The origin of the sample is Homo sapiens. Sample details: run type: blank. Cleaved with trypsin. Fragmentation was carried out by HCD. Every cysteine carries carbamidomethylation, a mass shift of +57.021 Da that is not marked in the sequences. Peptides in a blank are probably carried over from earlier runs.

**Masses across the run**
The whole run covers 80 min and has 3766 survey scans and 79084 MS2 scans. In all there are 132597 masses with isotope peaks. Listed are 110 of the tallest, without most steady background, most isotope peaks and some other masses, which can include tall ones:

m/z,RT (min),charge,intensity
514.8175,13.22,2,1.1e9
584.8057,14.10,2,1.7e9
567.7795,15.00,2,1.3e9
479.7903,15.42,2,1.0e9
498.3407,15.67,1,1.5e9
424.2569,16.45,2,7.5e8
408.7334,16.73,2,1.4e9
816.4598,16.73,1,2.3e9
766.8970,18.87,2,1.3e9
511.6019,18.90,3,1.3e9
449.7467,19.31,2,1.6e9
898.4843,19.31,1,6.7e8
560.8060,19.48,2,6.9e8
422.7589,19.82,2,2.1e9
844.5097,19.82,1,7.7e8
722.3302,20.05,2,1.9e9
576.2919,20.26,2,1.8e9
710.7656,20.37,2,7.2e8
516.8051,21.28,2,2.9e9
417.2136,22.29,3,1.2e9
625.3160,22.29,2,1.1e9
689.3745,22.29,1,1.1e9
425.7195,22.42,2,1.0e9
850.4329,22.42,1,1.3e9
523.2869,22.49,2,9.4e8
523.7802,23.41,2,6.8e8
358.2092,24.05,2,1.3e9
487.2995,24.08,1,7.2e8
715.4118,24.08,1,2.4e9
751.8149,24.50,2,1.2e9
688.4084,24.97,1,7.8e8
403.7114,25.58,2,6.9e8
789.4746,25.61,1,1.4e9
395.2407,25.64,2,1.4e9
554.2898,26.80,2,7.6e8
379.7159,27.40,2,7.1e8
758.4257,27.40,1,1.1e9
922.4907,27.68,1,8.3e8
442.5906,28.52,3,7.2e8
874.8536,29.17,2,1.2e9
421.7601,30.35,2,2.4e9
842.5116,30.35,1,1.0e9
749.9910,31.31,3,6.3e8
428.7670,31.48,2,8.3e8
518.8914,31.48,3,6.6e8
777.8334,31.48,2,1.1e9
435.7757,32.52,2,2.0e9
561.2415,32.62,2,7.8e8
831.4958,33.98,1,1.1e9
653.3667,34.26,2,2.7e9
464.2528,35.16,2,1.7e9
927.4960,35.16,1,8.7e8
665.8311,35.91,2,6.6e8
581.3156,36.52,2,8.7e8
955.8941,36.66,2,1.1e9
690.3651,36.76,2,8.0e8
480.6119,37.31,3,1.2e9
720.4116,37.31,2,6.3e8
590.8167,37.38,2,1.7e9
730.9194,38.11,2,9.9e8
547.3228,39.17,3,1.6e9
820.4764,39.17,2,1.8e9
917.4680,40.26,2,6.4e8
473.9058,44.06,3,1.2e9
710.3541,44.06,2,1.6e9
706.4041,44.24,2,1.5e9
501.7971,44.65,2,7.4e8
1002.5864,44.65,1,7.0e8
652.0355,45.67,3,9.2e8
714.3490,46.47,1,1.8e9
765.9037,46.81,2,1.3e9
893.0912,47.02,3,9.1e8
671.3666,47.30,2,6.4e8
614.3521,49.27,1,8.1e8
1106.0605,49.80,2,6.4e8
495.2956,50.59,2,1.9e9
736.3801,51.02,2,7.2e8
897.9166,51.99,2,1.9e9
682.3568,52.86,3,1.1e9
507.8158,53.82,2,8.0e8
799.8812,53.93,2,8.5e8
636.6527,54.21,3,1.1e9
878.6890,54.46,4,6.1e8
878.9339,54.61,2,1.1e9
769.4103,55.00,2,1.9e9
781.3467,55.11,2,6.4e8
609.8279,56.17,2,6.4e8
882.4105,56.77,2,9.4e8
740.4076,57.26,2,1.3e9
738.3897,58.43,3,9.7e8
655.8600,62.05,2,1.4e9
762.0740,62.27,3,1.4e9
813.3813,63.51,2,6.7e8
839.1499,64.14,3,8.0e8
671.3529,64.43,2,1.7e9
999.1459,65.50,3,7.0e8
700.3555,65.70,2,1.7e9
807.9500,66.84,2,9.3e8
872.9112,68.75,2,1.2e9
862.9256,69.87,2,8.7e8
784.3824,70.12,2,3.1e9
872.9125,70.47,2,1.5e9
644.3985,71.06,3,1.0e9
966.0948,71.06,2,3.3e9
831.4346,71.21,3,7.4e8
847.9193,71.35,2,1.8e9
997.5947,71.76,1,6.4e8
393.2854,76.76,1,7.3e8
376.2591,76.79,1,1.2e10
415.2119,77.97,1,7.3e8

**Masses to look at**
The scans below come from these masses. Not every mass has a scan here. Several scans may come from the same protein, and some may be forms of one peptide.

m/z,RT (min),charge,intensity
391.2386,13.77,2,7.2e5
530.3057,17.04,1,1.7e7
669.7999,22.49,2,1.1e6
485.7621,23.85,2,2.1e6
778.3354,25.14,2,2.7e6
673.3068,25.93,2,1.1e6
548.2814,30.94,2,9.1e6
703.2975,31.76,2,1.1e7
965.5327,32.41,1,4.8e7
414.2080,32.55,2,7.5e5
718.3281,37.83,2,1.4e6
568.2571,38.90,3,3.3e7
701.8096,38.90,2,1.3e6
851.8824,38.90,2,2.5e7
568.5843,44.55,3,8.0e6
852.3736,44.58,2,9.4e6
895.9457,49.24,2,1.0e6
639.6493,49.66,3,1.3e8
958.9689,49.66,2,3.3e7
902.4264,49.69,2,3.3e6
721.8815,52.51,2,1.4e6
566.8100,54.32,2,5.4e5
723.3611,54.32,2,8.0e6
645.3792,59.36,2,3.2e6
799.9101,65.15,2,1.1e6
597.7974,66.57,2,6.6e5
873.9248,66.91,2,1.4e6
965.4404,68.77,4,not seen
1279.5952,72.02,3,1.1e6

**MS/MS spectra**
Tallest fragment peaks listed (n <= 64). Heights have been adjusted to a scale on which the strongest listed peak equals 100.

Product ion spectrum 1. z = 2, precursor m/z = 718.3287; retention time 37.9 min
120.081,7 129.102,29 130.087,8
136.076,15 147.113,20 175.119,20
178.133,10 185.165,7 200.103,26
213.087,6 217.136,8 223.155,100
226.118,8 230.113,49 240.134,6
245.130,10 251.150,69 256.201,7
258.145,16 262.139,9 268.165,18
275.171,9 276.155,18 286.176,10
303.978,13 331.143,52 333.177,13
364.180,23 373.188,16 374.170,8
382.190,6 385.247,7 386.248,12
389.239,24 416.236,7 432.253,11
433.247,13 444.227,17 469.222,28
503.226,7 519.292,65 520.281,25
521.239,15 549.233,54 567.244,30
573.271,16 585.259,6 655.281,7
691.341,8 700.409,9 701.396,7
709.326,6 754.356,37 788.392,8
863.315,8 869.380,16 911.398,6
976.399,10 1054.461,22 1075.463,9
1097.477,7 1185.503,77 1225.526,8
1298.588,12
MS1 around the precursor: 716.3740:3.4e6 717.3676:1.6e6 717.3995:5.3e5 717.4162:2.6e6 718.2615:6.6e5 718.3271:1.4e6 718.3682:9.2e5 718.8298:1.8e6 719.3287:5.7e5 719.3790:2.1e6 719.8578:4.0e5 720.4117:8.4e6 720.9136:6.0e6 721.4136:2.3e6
Interpretation: HIMGQN(+0.98)VADYMR (0.99)
Peaks accounted for:
ion	m/z
a2	223.155
y10	1185.503
b2	251.150
y6	754.356
y3	469.222
b3-H2O	364.180
y9	1054.461
y1	175.119
y7	869.380
Imm-Y	136.076
y11	1298.588
y5	655.281
b3	382.190
parent-H2O++	709.326

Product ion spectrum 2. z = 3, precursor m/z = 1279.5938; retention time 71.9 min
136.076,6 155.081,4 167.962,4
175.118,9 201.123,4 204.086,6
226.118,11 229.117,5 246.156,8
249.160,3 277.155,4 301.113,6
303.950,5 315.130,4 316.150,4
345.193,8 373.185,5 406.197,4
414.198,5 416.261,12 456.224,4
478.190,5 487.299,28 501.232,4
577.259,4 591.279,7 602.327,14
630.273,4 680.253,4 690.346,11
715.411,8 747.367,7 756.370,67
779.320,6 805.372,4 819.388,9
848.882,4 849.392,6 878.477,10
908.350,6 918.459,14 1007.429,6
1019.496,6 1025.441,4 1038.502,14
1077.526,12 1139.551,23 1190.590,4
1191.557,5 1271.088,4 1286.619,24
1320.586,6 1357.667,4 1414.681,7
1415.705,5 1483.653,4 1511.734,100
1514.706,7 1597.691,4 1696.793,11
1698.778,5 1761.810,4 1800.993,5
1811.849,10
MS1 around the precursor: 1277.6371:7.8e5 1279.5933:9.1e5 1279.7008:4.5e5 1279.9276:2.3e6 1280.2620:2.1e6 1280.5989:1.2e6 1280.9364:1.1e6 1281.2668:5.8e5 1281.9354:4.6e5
Interpretation: IYEGQVEVTGDEYNVESIDGQPGAFTCYLDAGLAR (0.99)
Peaks accounted for:
ion	m/z
y14	1511.734
y14++	756.370
y5	487.299
y11	1286.619
y10	1139.551
y9	1038.502
y6	602.327
b8	918.459
y4	416.261
b6	690.346
internal-QP	226.118
y17	1811.849
y8	878.477
b7	819.388
y1	175.118
y7	715.411
y2	246.156
y13	1414.681
y14-H2O++	747.367
b5	591.279
internal-DGQ	301.113
b12	1320.586
Imm-Y	136.076
b9	1019.496
internal-EGQV	414.198
internal-VE	229.117
internal-PGAF	373.185
b11	1191.557
internal-YEGQ	478.190
y12	1357.667
internal-PG	155.081
internal-VES	316.150
internal-EGQ	315.130
b14	1597.691
b3	406.197
internal-VT	201.123
b2	277.155
b13	1483.653
a2	249.160

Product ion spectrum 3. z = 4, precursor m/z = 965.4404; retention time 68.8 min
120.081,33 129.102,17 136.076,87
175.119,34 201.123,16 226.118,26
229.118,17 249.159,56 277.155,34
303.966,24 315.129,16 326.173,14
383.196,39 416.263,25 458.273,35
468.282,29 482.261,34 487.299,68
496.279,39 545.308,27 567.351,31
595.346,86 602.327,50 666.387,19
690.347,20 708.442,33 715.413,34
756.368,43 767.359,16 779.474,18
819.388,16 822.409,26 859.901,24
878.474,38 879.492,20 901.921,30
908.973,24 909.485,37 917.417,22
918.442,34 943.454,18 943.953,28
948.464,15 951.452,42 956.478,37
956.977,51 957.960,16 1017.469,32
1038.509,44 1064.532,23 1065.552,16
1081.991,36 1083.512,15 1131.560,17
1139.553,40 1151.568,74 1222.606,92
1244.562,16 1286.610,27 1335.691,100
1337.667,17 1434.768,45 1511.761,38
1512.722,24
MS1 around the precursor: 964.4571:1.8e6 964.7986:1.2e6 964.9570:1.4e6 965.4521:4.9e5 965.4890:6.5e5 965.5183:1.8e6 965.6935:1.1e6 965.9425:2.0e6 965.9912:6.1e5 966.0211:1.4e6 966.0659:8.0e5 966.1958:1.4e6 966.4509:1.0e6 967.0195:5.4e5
Relative to scan 2, the neutral mass is about 21.97 Da heavier. Recurring here: scan 2's y5, y6, y7, y8, y9, y10, y11 and y14++.
Interpretation: IYEGQVEVTGDEYNVESIDGQPGAFTCYLDAGLAR plus a sodium ion in place of a proton (+21.982 Da), site not determined (0.90)
Peaks accounted for:
ion	m/z
Imm-Y	136.076
y5	487.299
a2	249.159
y6	602.327
y9	1038.509
y14++	756.368
y10	1139.553
y8	878.474
y20++	1081.991
y7	715.413
b2	277.155
y1	175.119
Imm-F	120.081
y19++	1017.469
y11	1286.610
internal-PGA	226.118
y4	416.263
y17++	917.417
b6	690.347
b7	819.388
internal-EGQ	315.129

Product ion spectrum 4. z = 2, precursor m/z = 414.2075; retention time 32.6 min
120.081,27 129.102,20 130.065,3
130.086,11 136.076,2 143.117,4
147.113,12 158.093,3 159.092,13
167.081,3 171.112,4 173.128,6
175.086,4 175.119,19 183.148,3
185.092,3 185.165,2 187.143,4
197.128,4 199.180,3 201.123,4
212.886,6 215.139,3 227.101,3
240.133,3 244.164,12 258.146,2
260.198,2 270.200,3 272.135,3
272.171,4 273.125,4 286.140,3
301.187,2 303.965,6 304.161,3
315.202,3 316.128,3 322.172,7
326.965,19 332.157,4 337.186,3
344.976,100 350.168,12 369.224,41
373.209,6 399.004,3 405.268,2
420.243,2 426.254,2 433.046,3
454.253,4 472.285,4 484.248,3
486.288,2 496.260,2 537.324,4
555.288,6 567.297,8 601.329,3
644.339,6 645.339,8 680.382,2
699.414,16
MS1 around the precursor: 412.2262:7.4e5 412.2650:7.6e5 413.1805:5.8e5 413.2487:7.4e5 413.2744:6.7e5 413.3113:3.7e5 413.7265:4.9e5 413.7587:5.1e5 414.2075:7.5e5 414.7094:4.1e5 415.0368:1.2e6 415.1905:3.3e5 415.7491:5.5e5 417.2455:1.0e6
Interpretation: (+42.01)-MVADPPR (0.99)
Peaks accounted for:
ion	m/z
y3	369.224
y1	175.119
y5	555.288
b2	273.125
y2	272.171
y1-NH3	158.093
y4	484.248

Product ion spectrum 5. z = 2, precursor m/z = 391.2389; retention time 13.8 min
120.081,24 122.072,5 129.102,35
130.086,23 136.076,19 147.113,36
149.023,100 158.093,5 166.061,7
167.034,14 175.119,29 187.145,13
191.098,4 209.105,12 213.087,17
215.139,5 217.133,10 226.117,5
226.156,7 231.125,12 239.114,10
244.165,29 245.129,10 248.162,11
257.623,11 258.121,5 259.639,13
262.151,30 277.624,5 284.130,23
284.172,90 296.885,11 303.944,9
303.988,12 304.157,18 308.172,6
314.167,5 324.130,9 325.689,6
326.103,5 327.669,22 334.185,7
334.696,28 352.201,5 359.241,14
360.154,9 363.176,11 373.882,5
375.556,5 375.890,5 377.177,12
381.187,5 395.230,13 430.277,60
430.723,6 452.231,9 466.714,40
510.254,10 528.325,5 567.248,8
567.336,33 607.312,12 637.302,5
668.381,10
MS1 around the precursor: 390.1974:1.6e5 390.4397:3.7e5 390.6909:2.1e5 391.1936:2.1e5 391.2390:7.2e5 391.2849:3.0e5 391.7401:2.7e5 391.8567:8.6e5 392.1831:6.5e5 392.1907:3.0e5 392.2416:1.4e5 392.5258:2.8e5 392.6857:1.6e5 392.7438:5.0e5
Interpretation: LTHALAR (0.95)
Peaks accounted for:
ion	m/z
y5++	284.172
y4	430.277
y5	567.336
y1	175.119
y6++	334.696
y3	359.241
a2	187.145
y6	668.381
b3-H2O	334.185
y6-H2O++	325.689
y1-NH3	158.093
b2	215.139
b3	352.201

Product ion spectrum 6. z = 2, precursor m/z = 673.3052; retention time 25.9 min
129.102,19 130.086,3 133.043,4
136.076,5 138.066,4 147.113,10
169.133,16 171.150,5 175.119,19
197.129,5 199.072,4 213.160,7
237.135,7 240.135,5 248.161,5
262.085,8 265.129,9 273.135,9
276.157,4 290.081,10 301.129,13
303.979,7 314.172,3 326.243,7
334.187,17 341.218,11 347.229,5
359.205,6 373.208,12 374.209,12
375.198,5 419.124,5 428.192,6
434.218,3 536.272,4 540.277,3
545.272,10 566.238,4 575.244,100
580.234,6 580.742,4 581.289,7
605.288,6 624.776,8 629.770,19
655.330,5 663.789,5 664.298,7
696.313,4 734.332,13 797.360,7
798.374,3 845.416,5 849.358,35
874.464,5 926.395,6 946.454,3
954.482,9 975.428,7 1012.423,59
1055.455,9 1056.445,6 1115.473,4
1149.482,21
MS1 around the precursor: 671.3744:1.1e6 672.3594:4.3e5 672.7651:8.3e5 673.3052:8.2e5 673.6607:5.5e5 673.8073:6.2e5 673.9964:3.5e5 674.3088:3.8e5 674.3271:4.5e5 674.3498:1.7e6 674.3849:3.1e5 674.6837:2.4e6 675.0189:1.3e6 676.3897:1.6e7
Interpretation: PVHYDETEAER (0.99)
Peaks accounted for:
ion	m/z
y9++	575.244
y8	1012.423
y7	849.358
y9	1149.482
y1	175.119
b3	334.187
a2	169.133
internal-HY	301.129
y6	734.332
internal-HY-CO	273.135
y10++	624.776
parent-H2O++	664.298
internal-VH	237.135
y5	605.288
Imm-Y	136.076
b2	197.129
y3	375.198
y9-H2O++	566.238

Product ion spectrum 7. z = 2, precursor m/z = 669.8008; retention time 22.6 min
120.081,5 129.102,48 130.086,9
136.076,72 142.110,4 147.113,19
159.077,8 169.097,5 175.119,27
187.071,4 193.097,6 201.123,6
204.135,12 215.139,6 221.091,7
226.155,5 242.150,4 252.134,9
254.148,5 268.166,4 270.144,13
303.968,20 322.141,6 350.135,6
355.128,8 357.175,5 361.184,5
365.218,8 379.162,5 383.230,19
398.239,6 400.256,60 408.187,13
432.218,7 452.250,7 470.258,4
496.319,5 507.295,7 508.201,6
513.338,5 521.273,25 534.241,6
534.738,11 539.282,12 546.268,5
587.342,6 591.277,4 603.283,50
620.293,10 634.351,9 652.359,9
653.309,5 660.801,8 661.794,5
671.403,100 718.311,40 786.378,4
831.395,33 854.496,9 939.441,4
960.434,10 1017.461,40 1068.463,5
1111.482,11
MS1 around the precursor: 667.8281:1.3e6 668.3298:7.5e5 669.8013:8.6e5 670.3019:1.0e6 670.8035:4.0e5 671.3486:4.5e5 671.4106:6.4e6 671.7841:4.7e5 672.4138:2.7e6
Interpretation: TGYGELN(+0.98)GNAGER (0.99)
Peaks accounted for:
ion	m/z
Imm-Y	136.076
y6	603.283
y10	1017.461
y7	718.311
y8	831.395
y1	175.119
y9	960.434
b2	159.077
parent-H2O++	660.801
y4	432.218
internal-YGE	350.135
b5	508.201
b3	322.141
y5	546.268
y3	361.184
b4	379.162

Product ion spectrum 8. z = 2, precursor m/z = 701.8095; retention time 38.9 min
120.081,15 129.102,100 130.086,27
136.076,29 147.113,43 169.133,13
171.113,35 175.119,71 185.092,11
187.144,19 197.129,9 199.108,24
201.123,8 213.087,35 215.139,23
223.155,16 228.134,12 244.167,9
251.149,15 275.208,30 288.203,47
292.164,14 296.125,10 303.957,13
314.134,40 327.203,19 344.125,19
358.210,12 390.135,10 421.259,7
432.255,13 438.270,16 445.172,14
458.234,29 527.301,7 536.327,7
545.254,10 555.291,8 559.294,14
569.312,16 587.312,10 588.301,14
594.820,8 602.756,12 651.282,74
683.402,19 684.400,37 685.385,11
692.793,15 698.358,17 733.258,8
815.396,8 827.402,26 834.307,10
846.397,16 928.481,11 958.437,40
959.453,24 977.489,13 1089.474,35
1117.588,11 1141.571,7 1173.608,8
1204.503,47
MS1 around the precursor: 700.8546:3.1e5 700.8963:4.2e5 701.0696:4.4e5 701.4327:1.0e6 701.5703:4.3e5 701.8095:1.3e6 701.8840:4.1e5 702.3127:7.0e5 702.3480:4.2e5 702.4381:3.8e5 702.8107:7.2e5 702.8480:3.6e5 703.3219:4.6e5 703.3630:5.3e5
Interpretation: TPDMMEEMYKK (0.99)
Peaks accounted for:
ion	m/z
y1-H2O	129.102
y10++	651.282
y9	1204.503
y1	147.113
b3	314.134
y7	958.437
internal-PD	213.087
y8	1089.474
a2	171.113
y2	275.208
Imm-Y	136.076
y1-NH3	130.086
y6	827.402
b2	199.108
internal-PDM	344.125
y5	698.358
y3	438.270
y4	569.312
internal-YK	292.164
b4	445.172
y9++	602.756
internal-PD-CO	185.092
b3-H2O	296.125
b7	834.307
internal-MEE	390.135
internal-PDMMEE	733.258

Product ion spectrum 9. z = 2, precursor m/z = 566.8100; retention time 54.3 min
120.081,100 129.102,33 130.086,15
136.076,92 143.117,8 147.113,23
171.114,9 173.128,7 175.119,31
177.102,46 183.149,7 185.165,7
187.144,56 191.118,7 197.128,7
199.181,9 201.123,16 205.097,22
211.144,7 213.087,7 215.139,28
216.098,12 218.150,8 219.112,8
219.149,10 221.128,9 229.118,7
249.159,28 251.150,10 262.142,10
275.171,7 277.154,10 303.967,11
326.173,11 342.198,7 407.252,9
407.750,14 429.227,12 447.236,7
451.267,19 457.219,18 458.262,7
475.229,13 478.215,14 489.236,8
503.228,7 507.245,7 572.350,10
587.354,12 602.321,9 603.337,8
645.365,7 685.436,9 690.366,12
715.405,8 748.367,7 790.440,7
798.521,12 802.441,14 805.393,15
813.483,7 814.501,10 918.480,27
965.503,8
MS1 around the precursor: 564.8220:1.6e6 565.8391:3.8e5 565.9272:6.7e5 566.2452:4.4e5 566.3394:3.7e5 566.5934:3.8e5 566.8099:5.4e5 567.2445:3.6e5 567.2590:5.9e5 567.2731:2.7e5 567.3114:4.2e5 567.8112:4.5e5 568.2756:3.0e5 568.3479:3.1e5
Interpretation: TLIDLVTDDK (0.99)
Peaks accounted for:
ion	m/z
a2	187.144
y1-H2O	129.102
b2	215.139
y8	918.480
y1	147.113
y7	805.393
y1-NH3	130.086
y4	478.215
y6	690.366
y2	262.142
b2-H2O	197.128

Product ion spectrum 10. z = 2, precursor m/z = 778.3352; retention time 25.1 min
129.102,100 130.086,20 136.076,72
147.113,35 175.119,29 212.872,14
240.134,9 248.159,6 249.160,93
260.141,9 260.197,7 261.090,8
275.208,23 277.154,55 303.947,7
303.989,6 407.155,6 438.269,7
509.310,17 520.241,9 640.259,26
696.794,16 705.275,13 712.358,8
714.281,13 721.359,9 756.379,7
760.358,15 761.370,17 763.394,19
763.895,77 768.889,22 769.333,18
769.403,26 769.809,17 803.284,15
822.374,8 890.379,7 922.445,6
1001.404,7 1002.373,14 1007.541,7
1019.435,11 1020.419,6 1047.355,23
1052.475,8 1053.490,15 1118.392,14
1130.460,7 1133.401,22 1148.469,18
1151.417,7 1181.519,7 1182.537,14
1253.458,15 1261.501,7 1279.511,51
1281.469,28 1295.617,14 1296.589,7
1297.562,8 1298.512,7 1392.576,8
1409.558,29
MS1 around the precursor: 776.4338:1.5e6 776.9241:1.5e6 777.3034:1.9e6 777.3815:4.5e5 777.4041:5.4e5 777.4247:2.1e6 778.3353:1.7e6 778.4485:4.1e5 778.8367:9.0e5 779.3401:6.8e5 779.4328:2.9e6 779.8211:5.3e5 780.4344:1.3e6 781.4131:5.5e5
Interpretation: YLMEEDEDAYKK with a sodium ion in place of a proton (+21.982 Da) (unlocalised) (0.90)
Peaks accounted for:
ion	m/z
y1-H2O	129.102
a2	249.160
Imm-Y	136.076
b2	277.154
y10	1279.511
y1	147.113
b11	1409.558
b10	1281.469
y10++	640.259
b8	1047.355
y2	275.208
y1-NH3	130.086
parent-H2O++	769.333
y9	1148.469
y4	509.310
parent-NH3++	769.809
y11++	696.794
b6	803.284
a10	1253.458
b9	1118.392
b11++	705.275
y8	1019.435
y11	1392.576
internal-ME	261.090
y10-H2O	1261.501
y9-H2O	1130.460
y7	890.379
y3	438.269
y8-H2O	1001.404

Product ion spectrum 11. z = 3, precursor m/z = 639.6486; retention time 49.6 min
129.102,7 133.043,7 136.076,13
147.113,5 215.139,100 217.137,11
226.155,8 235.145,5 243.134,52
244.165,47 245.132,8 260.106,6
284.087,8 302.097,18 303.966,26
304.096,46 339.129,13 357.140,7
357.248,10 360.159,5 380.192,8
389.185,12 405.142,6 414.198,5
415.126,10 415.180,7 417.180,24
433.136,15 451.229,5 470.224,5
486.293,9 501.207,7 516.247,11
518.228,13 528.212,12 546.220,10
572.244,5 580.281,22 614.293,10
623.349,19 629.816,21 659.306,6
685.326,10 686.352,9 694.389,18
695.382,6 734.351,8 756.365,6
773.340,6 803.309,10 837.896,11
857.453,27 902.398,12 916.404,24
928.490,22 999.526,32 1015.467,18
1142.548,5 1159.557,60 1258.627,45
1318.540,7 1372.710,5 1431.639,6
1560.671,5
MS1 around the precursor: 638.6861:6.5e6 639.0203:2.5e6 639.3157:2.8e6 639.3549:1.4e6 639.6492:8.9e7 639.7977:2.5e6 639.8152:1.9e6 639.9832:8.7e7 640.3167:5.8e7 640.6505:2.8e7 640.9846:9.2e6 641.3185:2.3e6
Interpretation: IEGDMIVCAAYAHELPK (0.99)
Peaks accounted for:
ion	m/z
a2	215.139
y10	1159.557
b2	243.134
y2	244.165
internal-GDM	304.096
y11	1258.627
y9	999.526
y7	857.453
internal-GDMI	417.180
y8	928.490
y10++	580.281
y11++	629.816
y5	623.349
internal-EGD	302.097
y6	694.389
internal-EGDM	433.136
a5	518.228
Imm-Y	136.076
b5-H2O	528.212
y15++	837.896
internal-MI-CO	217.137
y3	357.248
b5	546.220
y4	486.293
y12++	686.352
internal-HEL	380.192
y2-H2O	226.155
internal-MI	245.132
internal-EGD-H2O	284.087
Imm-C(cam)	133.043
y1-H2O	129.102
b4	415.180
internal-YAHE	501.207
b13	1431.639
internal-VC	260.106
b6	659.306
y1	147.113
internal-AHEL	451.229
internal-DMI	360.159
b14	1560.671

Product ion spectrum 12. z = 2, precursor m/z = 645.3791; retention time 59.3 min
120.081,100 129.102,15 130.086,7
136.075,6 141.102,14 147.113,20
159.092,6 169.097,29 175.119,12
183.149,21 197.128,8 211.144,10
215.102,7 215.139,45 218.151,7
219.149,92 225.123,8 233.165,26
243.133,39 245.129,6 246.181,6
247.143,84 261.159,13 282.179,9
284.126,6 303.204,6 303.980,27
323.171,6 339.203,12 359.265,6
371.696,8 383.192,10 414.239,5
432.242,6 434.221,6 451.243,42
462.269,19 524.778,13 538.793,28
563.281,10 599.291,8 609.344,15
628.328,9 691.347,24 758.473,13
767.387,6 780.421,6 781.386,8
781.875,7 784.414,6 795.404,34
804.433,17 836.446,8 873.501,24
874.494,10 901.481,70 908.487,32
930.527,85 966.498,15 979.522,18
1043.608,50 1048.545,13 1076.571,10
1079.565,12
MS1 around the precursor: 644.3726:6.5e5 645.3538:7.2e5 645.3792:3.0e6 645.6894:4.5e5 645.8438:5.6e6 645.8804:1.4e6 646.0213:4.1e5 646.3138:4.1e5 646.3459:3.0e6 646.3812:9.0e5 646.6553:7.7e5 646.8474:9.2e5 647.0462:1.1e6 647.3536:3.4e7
Interpretation: VFIGN(+0.98)LNTALVK (0.70); else VFIGN(+0.98)LNTAIVK (0.25)
Fragments explained for the first candidate:
ion	m/z
Imm-F	120.081
a2	219.149
y9	930.527
b2	247.143
y10	1043.608
y8	873.501
y1	147.113
y1-H2O	129.102
y7	758.473
b6-NH3	628.328
y1-NH3	130.086
y2	246.181
y3	359.265

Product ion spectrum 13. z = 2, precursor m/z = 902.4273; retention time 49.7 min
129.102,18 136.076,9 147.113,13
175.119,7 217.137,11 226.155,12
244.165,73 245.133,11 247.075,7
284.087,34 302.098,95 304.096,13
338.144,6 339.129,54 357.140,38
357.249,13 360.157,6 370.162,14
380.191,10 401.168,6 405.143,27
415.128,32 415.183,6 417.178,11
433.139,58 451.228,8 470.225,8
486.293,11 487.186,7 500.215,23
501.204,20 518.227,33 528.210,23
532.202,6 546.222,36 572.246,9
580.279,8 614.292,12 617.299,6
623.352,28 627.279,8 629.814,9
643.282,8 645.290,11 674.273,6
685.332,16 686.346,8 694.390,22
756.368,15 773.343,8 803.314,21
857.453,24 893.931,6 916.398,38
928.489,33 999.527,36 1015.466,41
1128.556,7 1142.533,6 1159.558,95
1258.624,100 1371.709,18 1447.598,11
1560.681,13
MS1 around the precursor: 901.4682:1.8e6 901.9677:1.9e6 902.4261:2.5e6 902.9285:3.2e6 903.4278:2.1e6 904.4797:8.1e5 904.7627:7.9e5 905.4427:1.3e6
Relative to scan 11, the neutral mass is about 113.08 Da lighter. The peaks in common include that scan's y6, y7, y8, y9, y10, y10++, y11 and y11++. Shifted by that mass: that scan's b4 to 302.098 (b3 here), b5 to 433.139 (b4 here), b6 to 546.222 (b5 here), b14 to 1447.598 (b13 here).
Interpretation: EGDMIVCAAYAHELPK (0.99)
Peaks accounted for:
ion	m/z
y11	1258.624
b3	302.098
y10	1159.558
y2	244.165
b4	433.139
y9	999.527
b5	546.222
b3-H2O	284.087
y8	928.489
a5	518.227
b4-H2O	415.128
y5	623.352
a4	405.143
y7	857.453
b5-H2O	528.210
y6	694.390
y1-H2O	129.102
y12	1371.709
y3	357.249
y1	147.113
internal-GDM	304.096
b14	1560.681
y2-H2O	226.155
b6	645.290
y4	486.293
b13	1447.598
internal-MI-CO	217.137
internal-MI	245.133
internal-GDMI	417.178
internal-HEL	380.191
y11++	629.814
Imm-Y	136.076
b6-H2O	627.279
y10++	580.279
internal-AHEL	451.228
internal-DM	247.075
a6	617.299
internal-DMI	360.157
y10-NH3	1142.533
internal-AHE	338.144

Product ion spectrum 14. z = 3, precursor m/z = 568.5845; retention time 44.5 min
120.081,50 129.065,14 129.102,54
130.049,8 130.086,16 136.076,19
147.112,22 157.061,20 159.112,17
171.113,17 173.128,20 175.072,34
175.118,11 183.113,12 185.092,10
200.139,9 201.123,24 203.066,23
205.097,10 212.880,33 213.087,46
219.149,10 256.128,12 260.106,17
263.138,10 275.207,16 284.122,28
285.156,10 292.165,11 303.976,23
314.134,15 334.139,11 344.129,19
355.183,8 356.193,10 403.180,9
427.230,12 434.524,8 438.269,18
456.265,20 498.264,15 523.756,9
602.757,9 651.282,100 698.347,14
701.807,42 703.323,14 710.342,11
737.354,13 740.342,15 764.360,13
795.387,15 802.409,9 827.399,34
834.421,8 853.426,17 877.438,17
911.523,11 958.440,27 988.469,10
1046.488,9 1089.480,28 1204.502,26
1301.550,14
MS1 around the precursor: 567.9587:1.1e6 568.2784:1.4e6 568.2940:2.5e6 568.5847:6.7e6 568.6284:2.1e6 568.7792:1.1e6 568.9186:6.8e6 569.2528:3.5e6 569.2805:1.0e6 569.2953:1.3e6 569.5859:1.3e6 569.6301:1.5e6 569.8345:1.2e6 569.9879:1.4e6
Relative to scan 8, this peptide measures about 301.13 Da heavier. The peaks in common include that scan's y3, y5, y6, y7, y8, y9, y9++ and y10++.
Interpretation: N(+0.98)SVTPDMMEEMYKK (0.98)
Peaks accounted for:
ion	m/z
y10++	651.282
y1-H2O	129.102
internal-PD	213.087
y11++	701.807
a2	175.072
y6	827.399
b3-H2O	284.122
y8	1089.480
y7	958.440
y9	1204.502
internal-VT	201.123
b2	203.066
y1	147.112
internal-VT-CO	173.128
internal-PDM	344.129
Imm-Y	136.076
y3	438.269
y1-NH3	130.086
y2	275.207
internal-TPD	314.134
y10	1301.550
y5	698.347
internal-VT-H2O	183.113
internal-YK	292.165
internal-PD-CO	185.092
y4++	285.156
b4	403.180
y9++	602.757

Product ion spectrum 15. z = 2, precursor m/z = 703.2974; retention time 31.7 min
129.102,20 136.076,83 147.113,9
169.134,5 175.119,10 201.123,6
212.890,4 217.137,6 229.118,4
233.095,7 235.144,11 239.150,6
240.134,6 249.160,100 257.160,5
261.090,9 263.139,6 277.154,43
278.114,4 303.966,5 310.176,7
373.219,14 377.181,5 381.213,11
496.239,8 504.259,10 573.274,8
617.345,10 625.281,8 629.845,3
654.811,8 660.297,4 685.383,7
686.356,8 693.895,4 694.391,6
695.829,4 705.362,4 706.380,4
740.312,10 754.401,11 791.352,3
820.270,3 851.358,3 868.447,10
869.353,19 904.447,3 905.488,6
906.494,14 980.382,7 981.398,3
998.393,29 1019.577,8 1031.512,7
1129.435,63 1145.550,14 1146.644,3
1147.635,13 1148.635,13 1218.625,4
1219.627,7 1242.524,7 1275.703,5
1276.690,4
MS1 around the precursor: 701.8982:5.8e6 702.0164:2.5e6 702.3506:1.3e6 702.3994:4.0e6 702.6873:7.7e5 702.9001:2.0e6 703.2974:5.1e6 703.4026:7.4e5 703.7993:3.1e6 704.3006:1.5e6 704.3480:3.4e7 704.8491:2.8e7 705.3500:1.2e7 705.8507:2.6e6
Compared with scan 10, this peptide measures about 150.08 Da lighter. Shared peaks include that scan's b2 and y1. Shifted by that mass: that scan's y7 to 740.312 (y6 here), y8 to 869.353 (y7 here), y9 to 998.393 (y8 here), y10 to 1129.435 (y9 here), y11 to 1242.524 (y10 here).
Interpretation: YLMEEDEDAYK (0.99)
Peaks accounted for:
ion	m/z
a2	249.160
Imm-Y	136.076
y9	1129.435
b2	277.154
y8	998.393
y1-H2O	129.102
y7	869.353
y3	381.213
y6	740.312
y1	147.113
internal-ME	261.090
y5	625.281
y4	496.239
y2	310.176
y10	1242.524
internal-ME-CO	233.095
y8-H2O	980.382

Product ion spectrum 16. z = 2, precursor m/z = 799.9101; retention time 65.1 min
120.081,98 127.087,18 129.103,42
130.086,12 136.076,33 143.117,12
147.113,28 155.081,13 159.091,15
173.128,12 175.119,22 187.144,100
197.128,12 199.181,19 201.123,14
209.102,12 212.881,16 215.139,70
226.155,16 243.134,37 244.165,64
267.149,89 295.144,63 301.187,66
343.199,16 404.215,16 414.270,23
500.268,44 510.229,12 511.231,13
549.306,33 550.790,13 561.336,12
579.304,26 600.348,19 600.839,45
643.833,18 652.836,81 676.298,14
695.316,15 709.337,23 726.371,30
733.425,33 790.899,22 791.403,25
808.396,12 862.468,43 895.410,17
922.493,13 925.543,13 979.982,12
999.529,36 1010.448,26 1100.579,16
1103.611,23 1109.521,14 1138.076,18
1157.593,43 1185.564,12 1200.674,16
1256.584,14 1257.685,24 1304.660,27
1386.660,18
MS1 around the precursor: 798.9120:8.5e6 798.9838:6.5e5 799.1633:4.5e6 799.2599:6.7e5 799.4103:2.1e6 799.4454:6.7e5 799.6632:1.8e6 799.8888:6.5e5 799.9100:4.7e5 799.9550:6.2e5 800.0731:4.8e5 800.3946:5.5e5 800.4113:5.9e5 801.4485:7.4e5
Interpretation: FFFGTHETAFLGPK (0.99)
Peaks accounted for:
ion	m/z
Imm-F	120.081
a2	267.149
y12++	652.836
y3	301.187
y2	244.165
b2	295.144
y9++	500.268
y8	862.468
y11	1157.593
y1-H2O	129.103
y9	999.529
y7	733.425
y13++	726.371
y1	147.113
y12	1304.660
y11++	579.304
parent-H2O++ iso1	791.403
y4	414.270
parent-H2O++	790.899
y12-H2O++	643.833
internal-GP-CO	127.087
y2-H2O	226.155
y10	1100.579
internal-GP	155.081
y10++	550.790
y1-NH3	130.086
y5	561.336

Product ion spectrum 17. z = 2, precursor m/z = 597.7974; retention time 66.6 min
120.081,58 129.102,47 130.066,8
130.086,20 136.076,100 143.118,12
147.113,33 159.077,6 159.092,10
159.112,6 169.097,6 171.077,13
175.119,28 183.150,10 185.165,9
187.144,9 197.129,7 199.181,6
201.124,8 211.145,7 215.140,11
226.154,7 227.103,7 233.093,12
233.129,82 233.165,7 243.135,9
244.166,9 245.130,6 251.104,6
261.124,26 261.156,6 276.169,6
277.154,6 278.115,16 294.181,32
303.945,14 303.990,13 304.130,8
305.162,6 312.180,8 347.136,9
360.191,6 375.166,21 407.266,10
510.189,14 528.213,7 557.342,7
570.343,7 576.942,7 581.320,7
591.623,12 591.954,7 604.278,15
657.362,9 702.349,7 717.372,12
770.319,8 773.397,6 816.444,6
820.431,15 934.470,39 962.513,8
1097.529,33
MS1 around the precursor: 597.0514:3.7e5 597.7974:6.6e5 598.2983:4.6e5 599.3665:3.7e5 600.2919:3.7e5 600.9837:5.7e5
Interpretation: PYNYSYIFK (0.99)
Peaks accounted for:
ion	m/z
Imm-Y	136.076
a2	233.129
Imm-F	120.081
y1-H2O	129.102
y7	934.470
y1	147.113
y8	1097.529
y2	294.181
b2	261.124
b3	375.166
y1-NH3	130.086
internal-YN	278.115
y6	820.431
internal-YS-H2O	233.093
y3	407.266
y5	657.362
b6-H2O	770.319
internal-YNYS	528.213
y2-NH3	277.154
y2-H2O	276.169
internal-YS	251.104

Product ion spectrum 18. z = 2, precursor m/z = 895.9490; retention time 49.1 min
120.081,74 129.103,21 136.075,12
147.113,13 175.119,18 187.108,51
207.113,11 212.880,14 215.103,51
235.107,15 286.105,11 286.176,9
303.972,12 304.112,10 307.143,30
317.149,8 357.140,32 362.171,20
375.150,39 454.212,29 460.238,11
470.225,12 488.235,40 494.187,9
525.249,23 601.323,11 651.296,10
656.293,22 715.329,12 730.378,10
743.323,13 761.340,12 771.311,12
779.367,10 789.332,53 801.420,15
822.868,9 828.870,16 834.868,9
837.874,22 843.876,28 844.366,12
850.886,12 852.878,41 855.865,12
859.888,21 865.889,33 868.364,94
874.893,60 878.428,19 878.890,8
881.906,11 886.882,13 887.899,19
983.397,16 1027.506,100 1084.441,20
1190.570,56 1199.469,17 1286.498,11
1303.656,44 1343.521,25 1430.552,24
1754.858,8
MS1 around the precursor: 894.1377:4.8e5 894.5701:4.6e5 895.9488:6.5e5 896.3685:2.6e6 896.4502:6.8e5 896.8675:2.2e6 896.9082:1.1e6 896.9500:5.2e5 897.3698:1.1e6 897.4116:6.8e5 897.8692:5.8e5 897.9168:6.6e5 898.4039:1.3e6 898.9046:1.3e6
Interpretation: SDTAIIYPEAPEELSR (0.99)
Peaks accounted for:
ion	m/z
y9	1027.506
y10	1190.570
y11	1303.656
b5	488.235
b4	375.150
b4-H2O	357.140
y1	175.119
y7	801.420
Imm-Y	136.075
b5-H2O	470.225
b6	601.323
a5	460.238
b3-H2O	286.105
y6	730.378
b3	304.112
internal-TAI	286.176
Probably co-isolated: DVFSGSDTDPDMAFCK (2+, m/z 896.37): y1 147.113, b2 215.103, y2 307.143, b3 362.171, y3 454.212, y4 525.249, y5 656.293, y7 868.364, y8 983.397, y9 1084.441, y10 1199.469, y11 1286.498, y12 1343.521, y13 1430.552

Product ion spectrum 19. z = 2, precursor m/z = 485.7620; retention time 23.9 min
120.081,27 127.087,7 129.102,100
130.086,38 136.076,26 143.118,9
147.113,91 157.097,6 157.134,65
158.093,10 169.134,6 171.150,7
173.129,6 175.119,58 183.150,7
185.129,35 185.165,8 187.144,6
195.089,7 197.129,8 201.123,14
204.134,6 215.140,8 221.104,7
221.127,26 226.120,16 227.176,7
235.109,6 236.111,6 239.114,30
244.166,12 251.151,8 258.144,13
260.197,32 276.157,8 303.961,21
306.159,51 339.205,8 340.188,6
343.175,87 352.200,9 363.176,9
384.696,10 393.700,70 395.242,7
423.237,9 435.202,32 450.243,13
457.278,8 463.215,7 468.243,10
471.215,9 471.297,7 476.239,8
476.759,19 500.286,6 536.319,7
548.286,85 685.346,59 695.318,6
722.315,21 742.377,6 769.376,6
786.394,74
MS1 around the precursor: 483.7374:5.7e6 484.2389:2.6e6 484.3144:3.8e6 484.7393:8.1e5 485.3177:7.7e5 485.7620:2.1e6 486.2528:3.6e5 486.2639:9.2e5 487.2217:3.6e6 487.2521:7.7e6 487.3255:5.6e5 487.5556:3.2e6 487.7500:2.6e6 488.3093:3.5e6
Interpretation: ALTHLEMR (0.99)
Peaks accounted for:
ion	m/z
y5++	343.175
y4	548.286
y6	786.394
y6++	393.700
a2	157.134
y5	685.346
y1	175.119
y2	306.159
b2	185.129
y3	435.202
internal-TH	239.114
parent-H2O++	476.759
y7++	450.243
y6-H2O++	384.696
y1-NH3	158.093
b4	423.237
internal-LTH	352.200
internal-HL	251.151
internal-LT	215.140
internal-LT-H2O	197.129
a4	395.242
internal-TH-H2O	221.104
b5	536.319
internal-LT-CO	187.144

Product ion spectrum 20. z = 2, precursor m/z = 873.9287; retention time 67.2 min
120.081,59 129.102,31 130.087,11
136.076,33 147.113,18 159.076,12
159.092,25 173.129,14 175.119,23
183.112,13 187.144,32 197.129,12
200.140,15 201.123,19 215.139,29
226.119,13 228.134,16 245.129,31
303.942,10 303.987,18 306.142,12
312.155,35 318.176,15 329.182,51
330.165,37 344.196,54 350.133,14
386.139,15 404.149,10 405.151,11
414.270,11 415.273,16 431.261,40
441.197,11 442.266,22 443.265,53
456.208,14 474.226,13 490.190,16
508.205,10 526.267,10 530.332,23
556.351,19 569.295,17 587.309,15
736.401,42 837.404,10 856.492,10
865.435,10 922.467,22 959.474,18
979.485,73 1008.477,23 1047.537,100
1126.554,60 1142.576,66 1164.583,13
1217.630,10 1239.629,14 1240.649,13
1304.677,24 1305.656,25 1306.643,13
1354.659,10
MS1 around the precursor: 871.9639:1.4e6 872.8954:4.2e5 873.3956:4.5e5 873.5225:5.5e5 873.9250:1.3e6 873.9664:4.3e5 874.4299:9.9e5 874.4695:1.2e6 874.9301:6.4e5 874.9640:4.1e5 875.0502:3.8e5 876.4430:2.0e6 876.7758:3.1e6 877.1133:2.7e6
Interpretation: SAFSN(+0.98)LFGGEPLSYTR (0.90)
Peaks accounted for:
ion	m/z
y9	979.485
y10	1126.554
Imm-F	120.081
y6	736.401
Imm-Y	136.076
y1	175.119
y8	922.467
b5-H2O	490.190
y11	1239.629
internal-FSN(+0.98)	350.133
b2	159.076
b3	306.142
b5	508.205
y4	526.267
y12	1354.659
y7	865.435

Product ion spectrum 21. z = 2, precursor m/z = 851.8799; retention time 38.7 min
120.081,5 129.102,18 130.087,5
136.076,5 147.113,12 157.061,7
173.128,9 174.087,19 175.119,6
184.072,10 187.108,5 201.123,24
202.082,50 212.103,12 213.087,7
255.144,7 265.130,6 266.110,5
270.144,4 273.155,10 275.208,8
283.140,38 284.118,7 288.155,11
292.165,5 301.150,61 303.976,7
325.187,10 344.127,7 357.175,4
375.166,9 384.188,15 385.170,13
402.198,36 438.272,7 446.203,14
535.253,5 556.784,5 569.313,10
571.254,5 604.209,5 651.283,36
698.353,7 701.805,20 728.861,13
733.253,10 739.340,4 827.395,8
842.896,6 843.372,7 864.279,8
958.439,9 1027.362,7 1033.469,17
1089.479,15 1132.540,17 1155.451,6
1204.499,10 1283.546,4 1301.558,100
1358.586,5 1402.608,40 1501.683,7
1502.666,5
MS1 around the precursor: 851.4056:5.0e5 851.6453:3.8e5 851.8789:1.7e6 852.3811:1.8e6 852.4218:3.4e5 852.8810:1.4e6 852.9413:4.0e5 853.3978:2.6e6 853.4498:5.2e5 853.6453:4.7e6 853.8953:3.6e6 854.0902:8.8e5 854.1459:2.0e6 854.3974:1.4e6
Against scan 14, the neutral mass is about 0.99 Da lighter. The peaks in common include that scan's y5, y6, y7, y8, y9, y10, y10++ and y11++. Moved by the same mass: scan 14's b2 to 202.082, b4 to 402.198.
Interpretation: NSVTPDMMEEMYKK (0.99)
Peaks accounted for:
ion	m/z
y10	1301.558
b3	301.150
b2	202.082
y11	1402.608
b3-H2O	283.140
y10++	651.283
b4	402.198
internal-VT	201.123
y11++	701.805
a2	174.087
y1-H2O	129.102
b4-H2O	384.188
y8	1089.479
b4-NH3	385.170
y1	147.113
internal-SVT	288.155
y9	1204.499
y4	569.313
a3	273.155
b2-H2O	184.072
internal-PDMMEE	733.253
internal-VT-CO	173.128
y7	958.439
y6	827.395
y2	275.208
y5	698.353
internal-PD	213.087
y12	1501.683
internal-PDM	344.127
parent-NH3++	843.372
y3	438.272
internal-SV	187.108
y1-NH3	130.087
internal-PDMME	604.209
Imm-Y	136.076
internal-YK	292.165
internal-SVT-H2O	270.144
y10-H2O	1283.546

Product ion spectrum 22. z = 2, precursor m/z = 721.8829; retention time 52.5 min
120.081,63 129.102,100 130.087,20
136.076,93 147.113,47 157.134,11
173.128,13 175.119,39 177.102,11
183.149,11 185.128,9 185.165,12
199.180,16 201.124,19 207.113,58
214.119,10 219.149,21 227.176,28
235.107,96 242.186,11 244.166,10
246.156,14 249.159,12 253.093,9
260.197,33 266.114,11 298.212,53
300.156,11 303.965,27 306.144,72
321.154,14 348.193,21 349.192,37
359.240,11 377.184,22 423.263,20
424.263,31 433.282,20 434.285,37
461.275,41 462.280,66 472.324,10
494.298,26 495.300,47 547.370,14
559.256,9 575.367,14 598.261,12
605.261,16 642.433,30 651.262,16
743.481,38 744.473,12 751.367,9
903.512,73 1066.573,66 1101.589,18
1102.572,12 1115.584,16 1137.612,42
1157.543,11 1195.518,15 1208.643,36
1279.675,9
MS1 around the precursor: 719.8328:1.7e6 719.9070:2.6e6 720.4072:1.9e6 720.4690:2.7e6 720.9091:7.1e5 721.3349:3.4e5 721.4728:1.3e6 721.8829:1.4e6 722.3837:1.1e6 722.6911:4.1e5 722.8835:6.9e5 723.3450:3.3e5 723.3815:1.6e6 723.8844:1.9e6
Interpretation: YAAAYCTGLLLAR (0.99)
Peaks accounted for:
ion	m/z
b2	235.107
Imm-Y	136.076
y8	903.512
b3	306.144
y9	1066.573
a2	207.113
internal-LLA	298.212
y10	1137.612
y1	175.119
y7	743.481
y11	1208.643
y6	642.433
b4	377.184
y2	246.156
y3	359.240
y4	472.324
internal-AAA	214.119
y12	1279.675

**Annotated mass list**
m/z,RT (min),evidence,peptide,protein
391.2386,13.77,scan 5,LTHALAR,ADAM12
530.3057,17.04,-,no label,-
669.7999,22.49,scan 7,TGYGELN(+0.98)GNAGER,NUFIP2
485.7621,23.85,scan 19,ALTHLEMR,MTA2
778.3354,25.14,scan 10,"YLMEEDEDAYKK, carrying a sodium ion in place of a proton (+21.982 Da) at an undetermined site",RPL5
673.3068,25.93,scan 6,PVHYDETEAER,NGDN
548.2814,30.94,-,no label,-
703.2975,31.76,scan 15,YLMEEDEDAYK,RPL5
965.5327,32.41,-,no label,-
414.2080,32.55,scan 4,(+42.01)-MVADPPR,SLC1A5
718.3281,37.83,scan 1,HIMGQN(+0.98)VADYMR,RPL5
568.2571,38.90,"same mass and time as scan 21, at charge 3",NSVTPDMMEEMYKK,RPL5
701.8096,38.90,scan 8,TPDMMEEMYKK,RPL5
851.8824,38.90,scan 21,NSVTPDMMEEMYKK,RPL5
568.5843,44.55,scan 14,N(+0.98)SVTPDMMEEMYKK,RPL5
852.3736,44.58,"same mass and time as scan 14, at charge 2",N(+0.98)SVTPDMMEEMYKK,RPL5
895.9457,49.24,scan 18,SDTAIIYPEAPEELSR,ZEB2
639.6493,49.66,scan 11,IEGDMIVCAAYAHELPK,RPL5
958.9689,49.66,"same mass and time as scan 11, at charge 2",IEGDMIVCAAYAHELPK,RPL5
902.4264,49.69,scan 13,EGDMIVCAAYAHELPK,RPL5
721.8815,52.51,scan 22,YAAAYCTGLLLAR,RPL5
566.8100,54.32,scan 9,TLIDLVTDDK,ZEB2
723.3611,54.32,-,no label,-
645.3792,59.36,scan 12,VFIGN(+0.98)LNTALVK (I or L uncertain),RALY (or a close relative)
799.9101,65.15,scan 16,FFFGTHETAFLGPK,PSIP1 (or a close relative)
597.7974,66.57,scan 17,PYNYSYIFK,RAB14
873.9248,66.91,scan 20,SAFSN(+0.98)LFGGEPLSYTR,TFRC
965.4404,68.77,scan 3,IYEGQVEVTGDEYNVESIDGQPGAFTCYLDAGLAR with a sodium ion in place of a proton (+21.982 Da); the site is not settled,RPL5
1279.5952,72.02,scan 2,IYEGQVEVTGDEYNVESIDGQPGAFTCYLDAGLAR,RPL5

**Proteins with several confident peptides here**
- Scans 1, 2, 3, 8, 10, 11, 13, 14, 15, 21 and 22: 9 peptides of Large ribosomal subunit protein uL18 (RPL5, P46777). These scans cover residues 69-85, 95-107, 118-152, 198-221 and 229-242 of its 297 residues.
- Scans 9 and 18: 2 peptides of Zinc finger E-box-binding homeobox 2 (ZEB2, O60315). These scans cover residues 170-185 and 561-570 of its 1214 residues.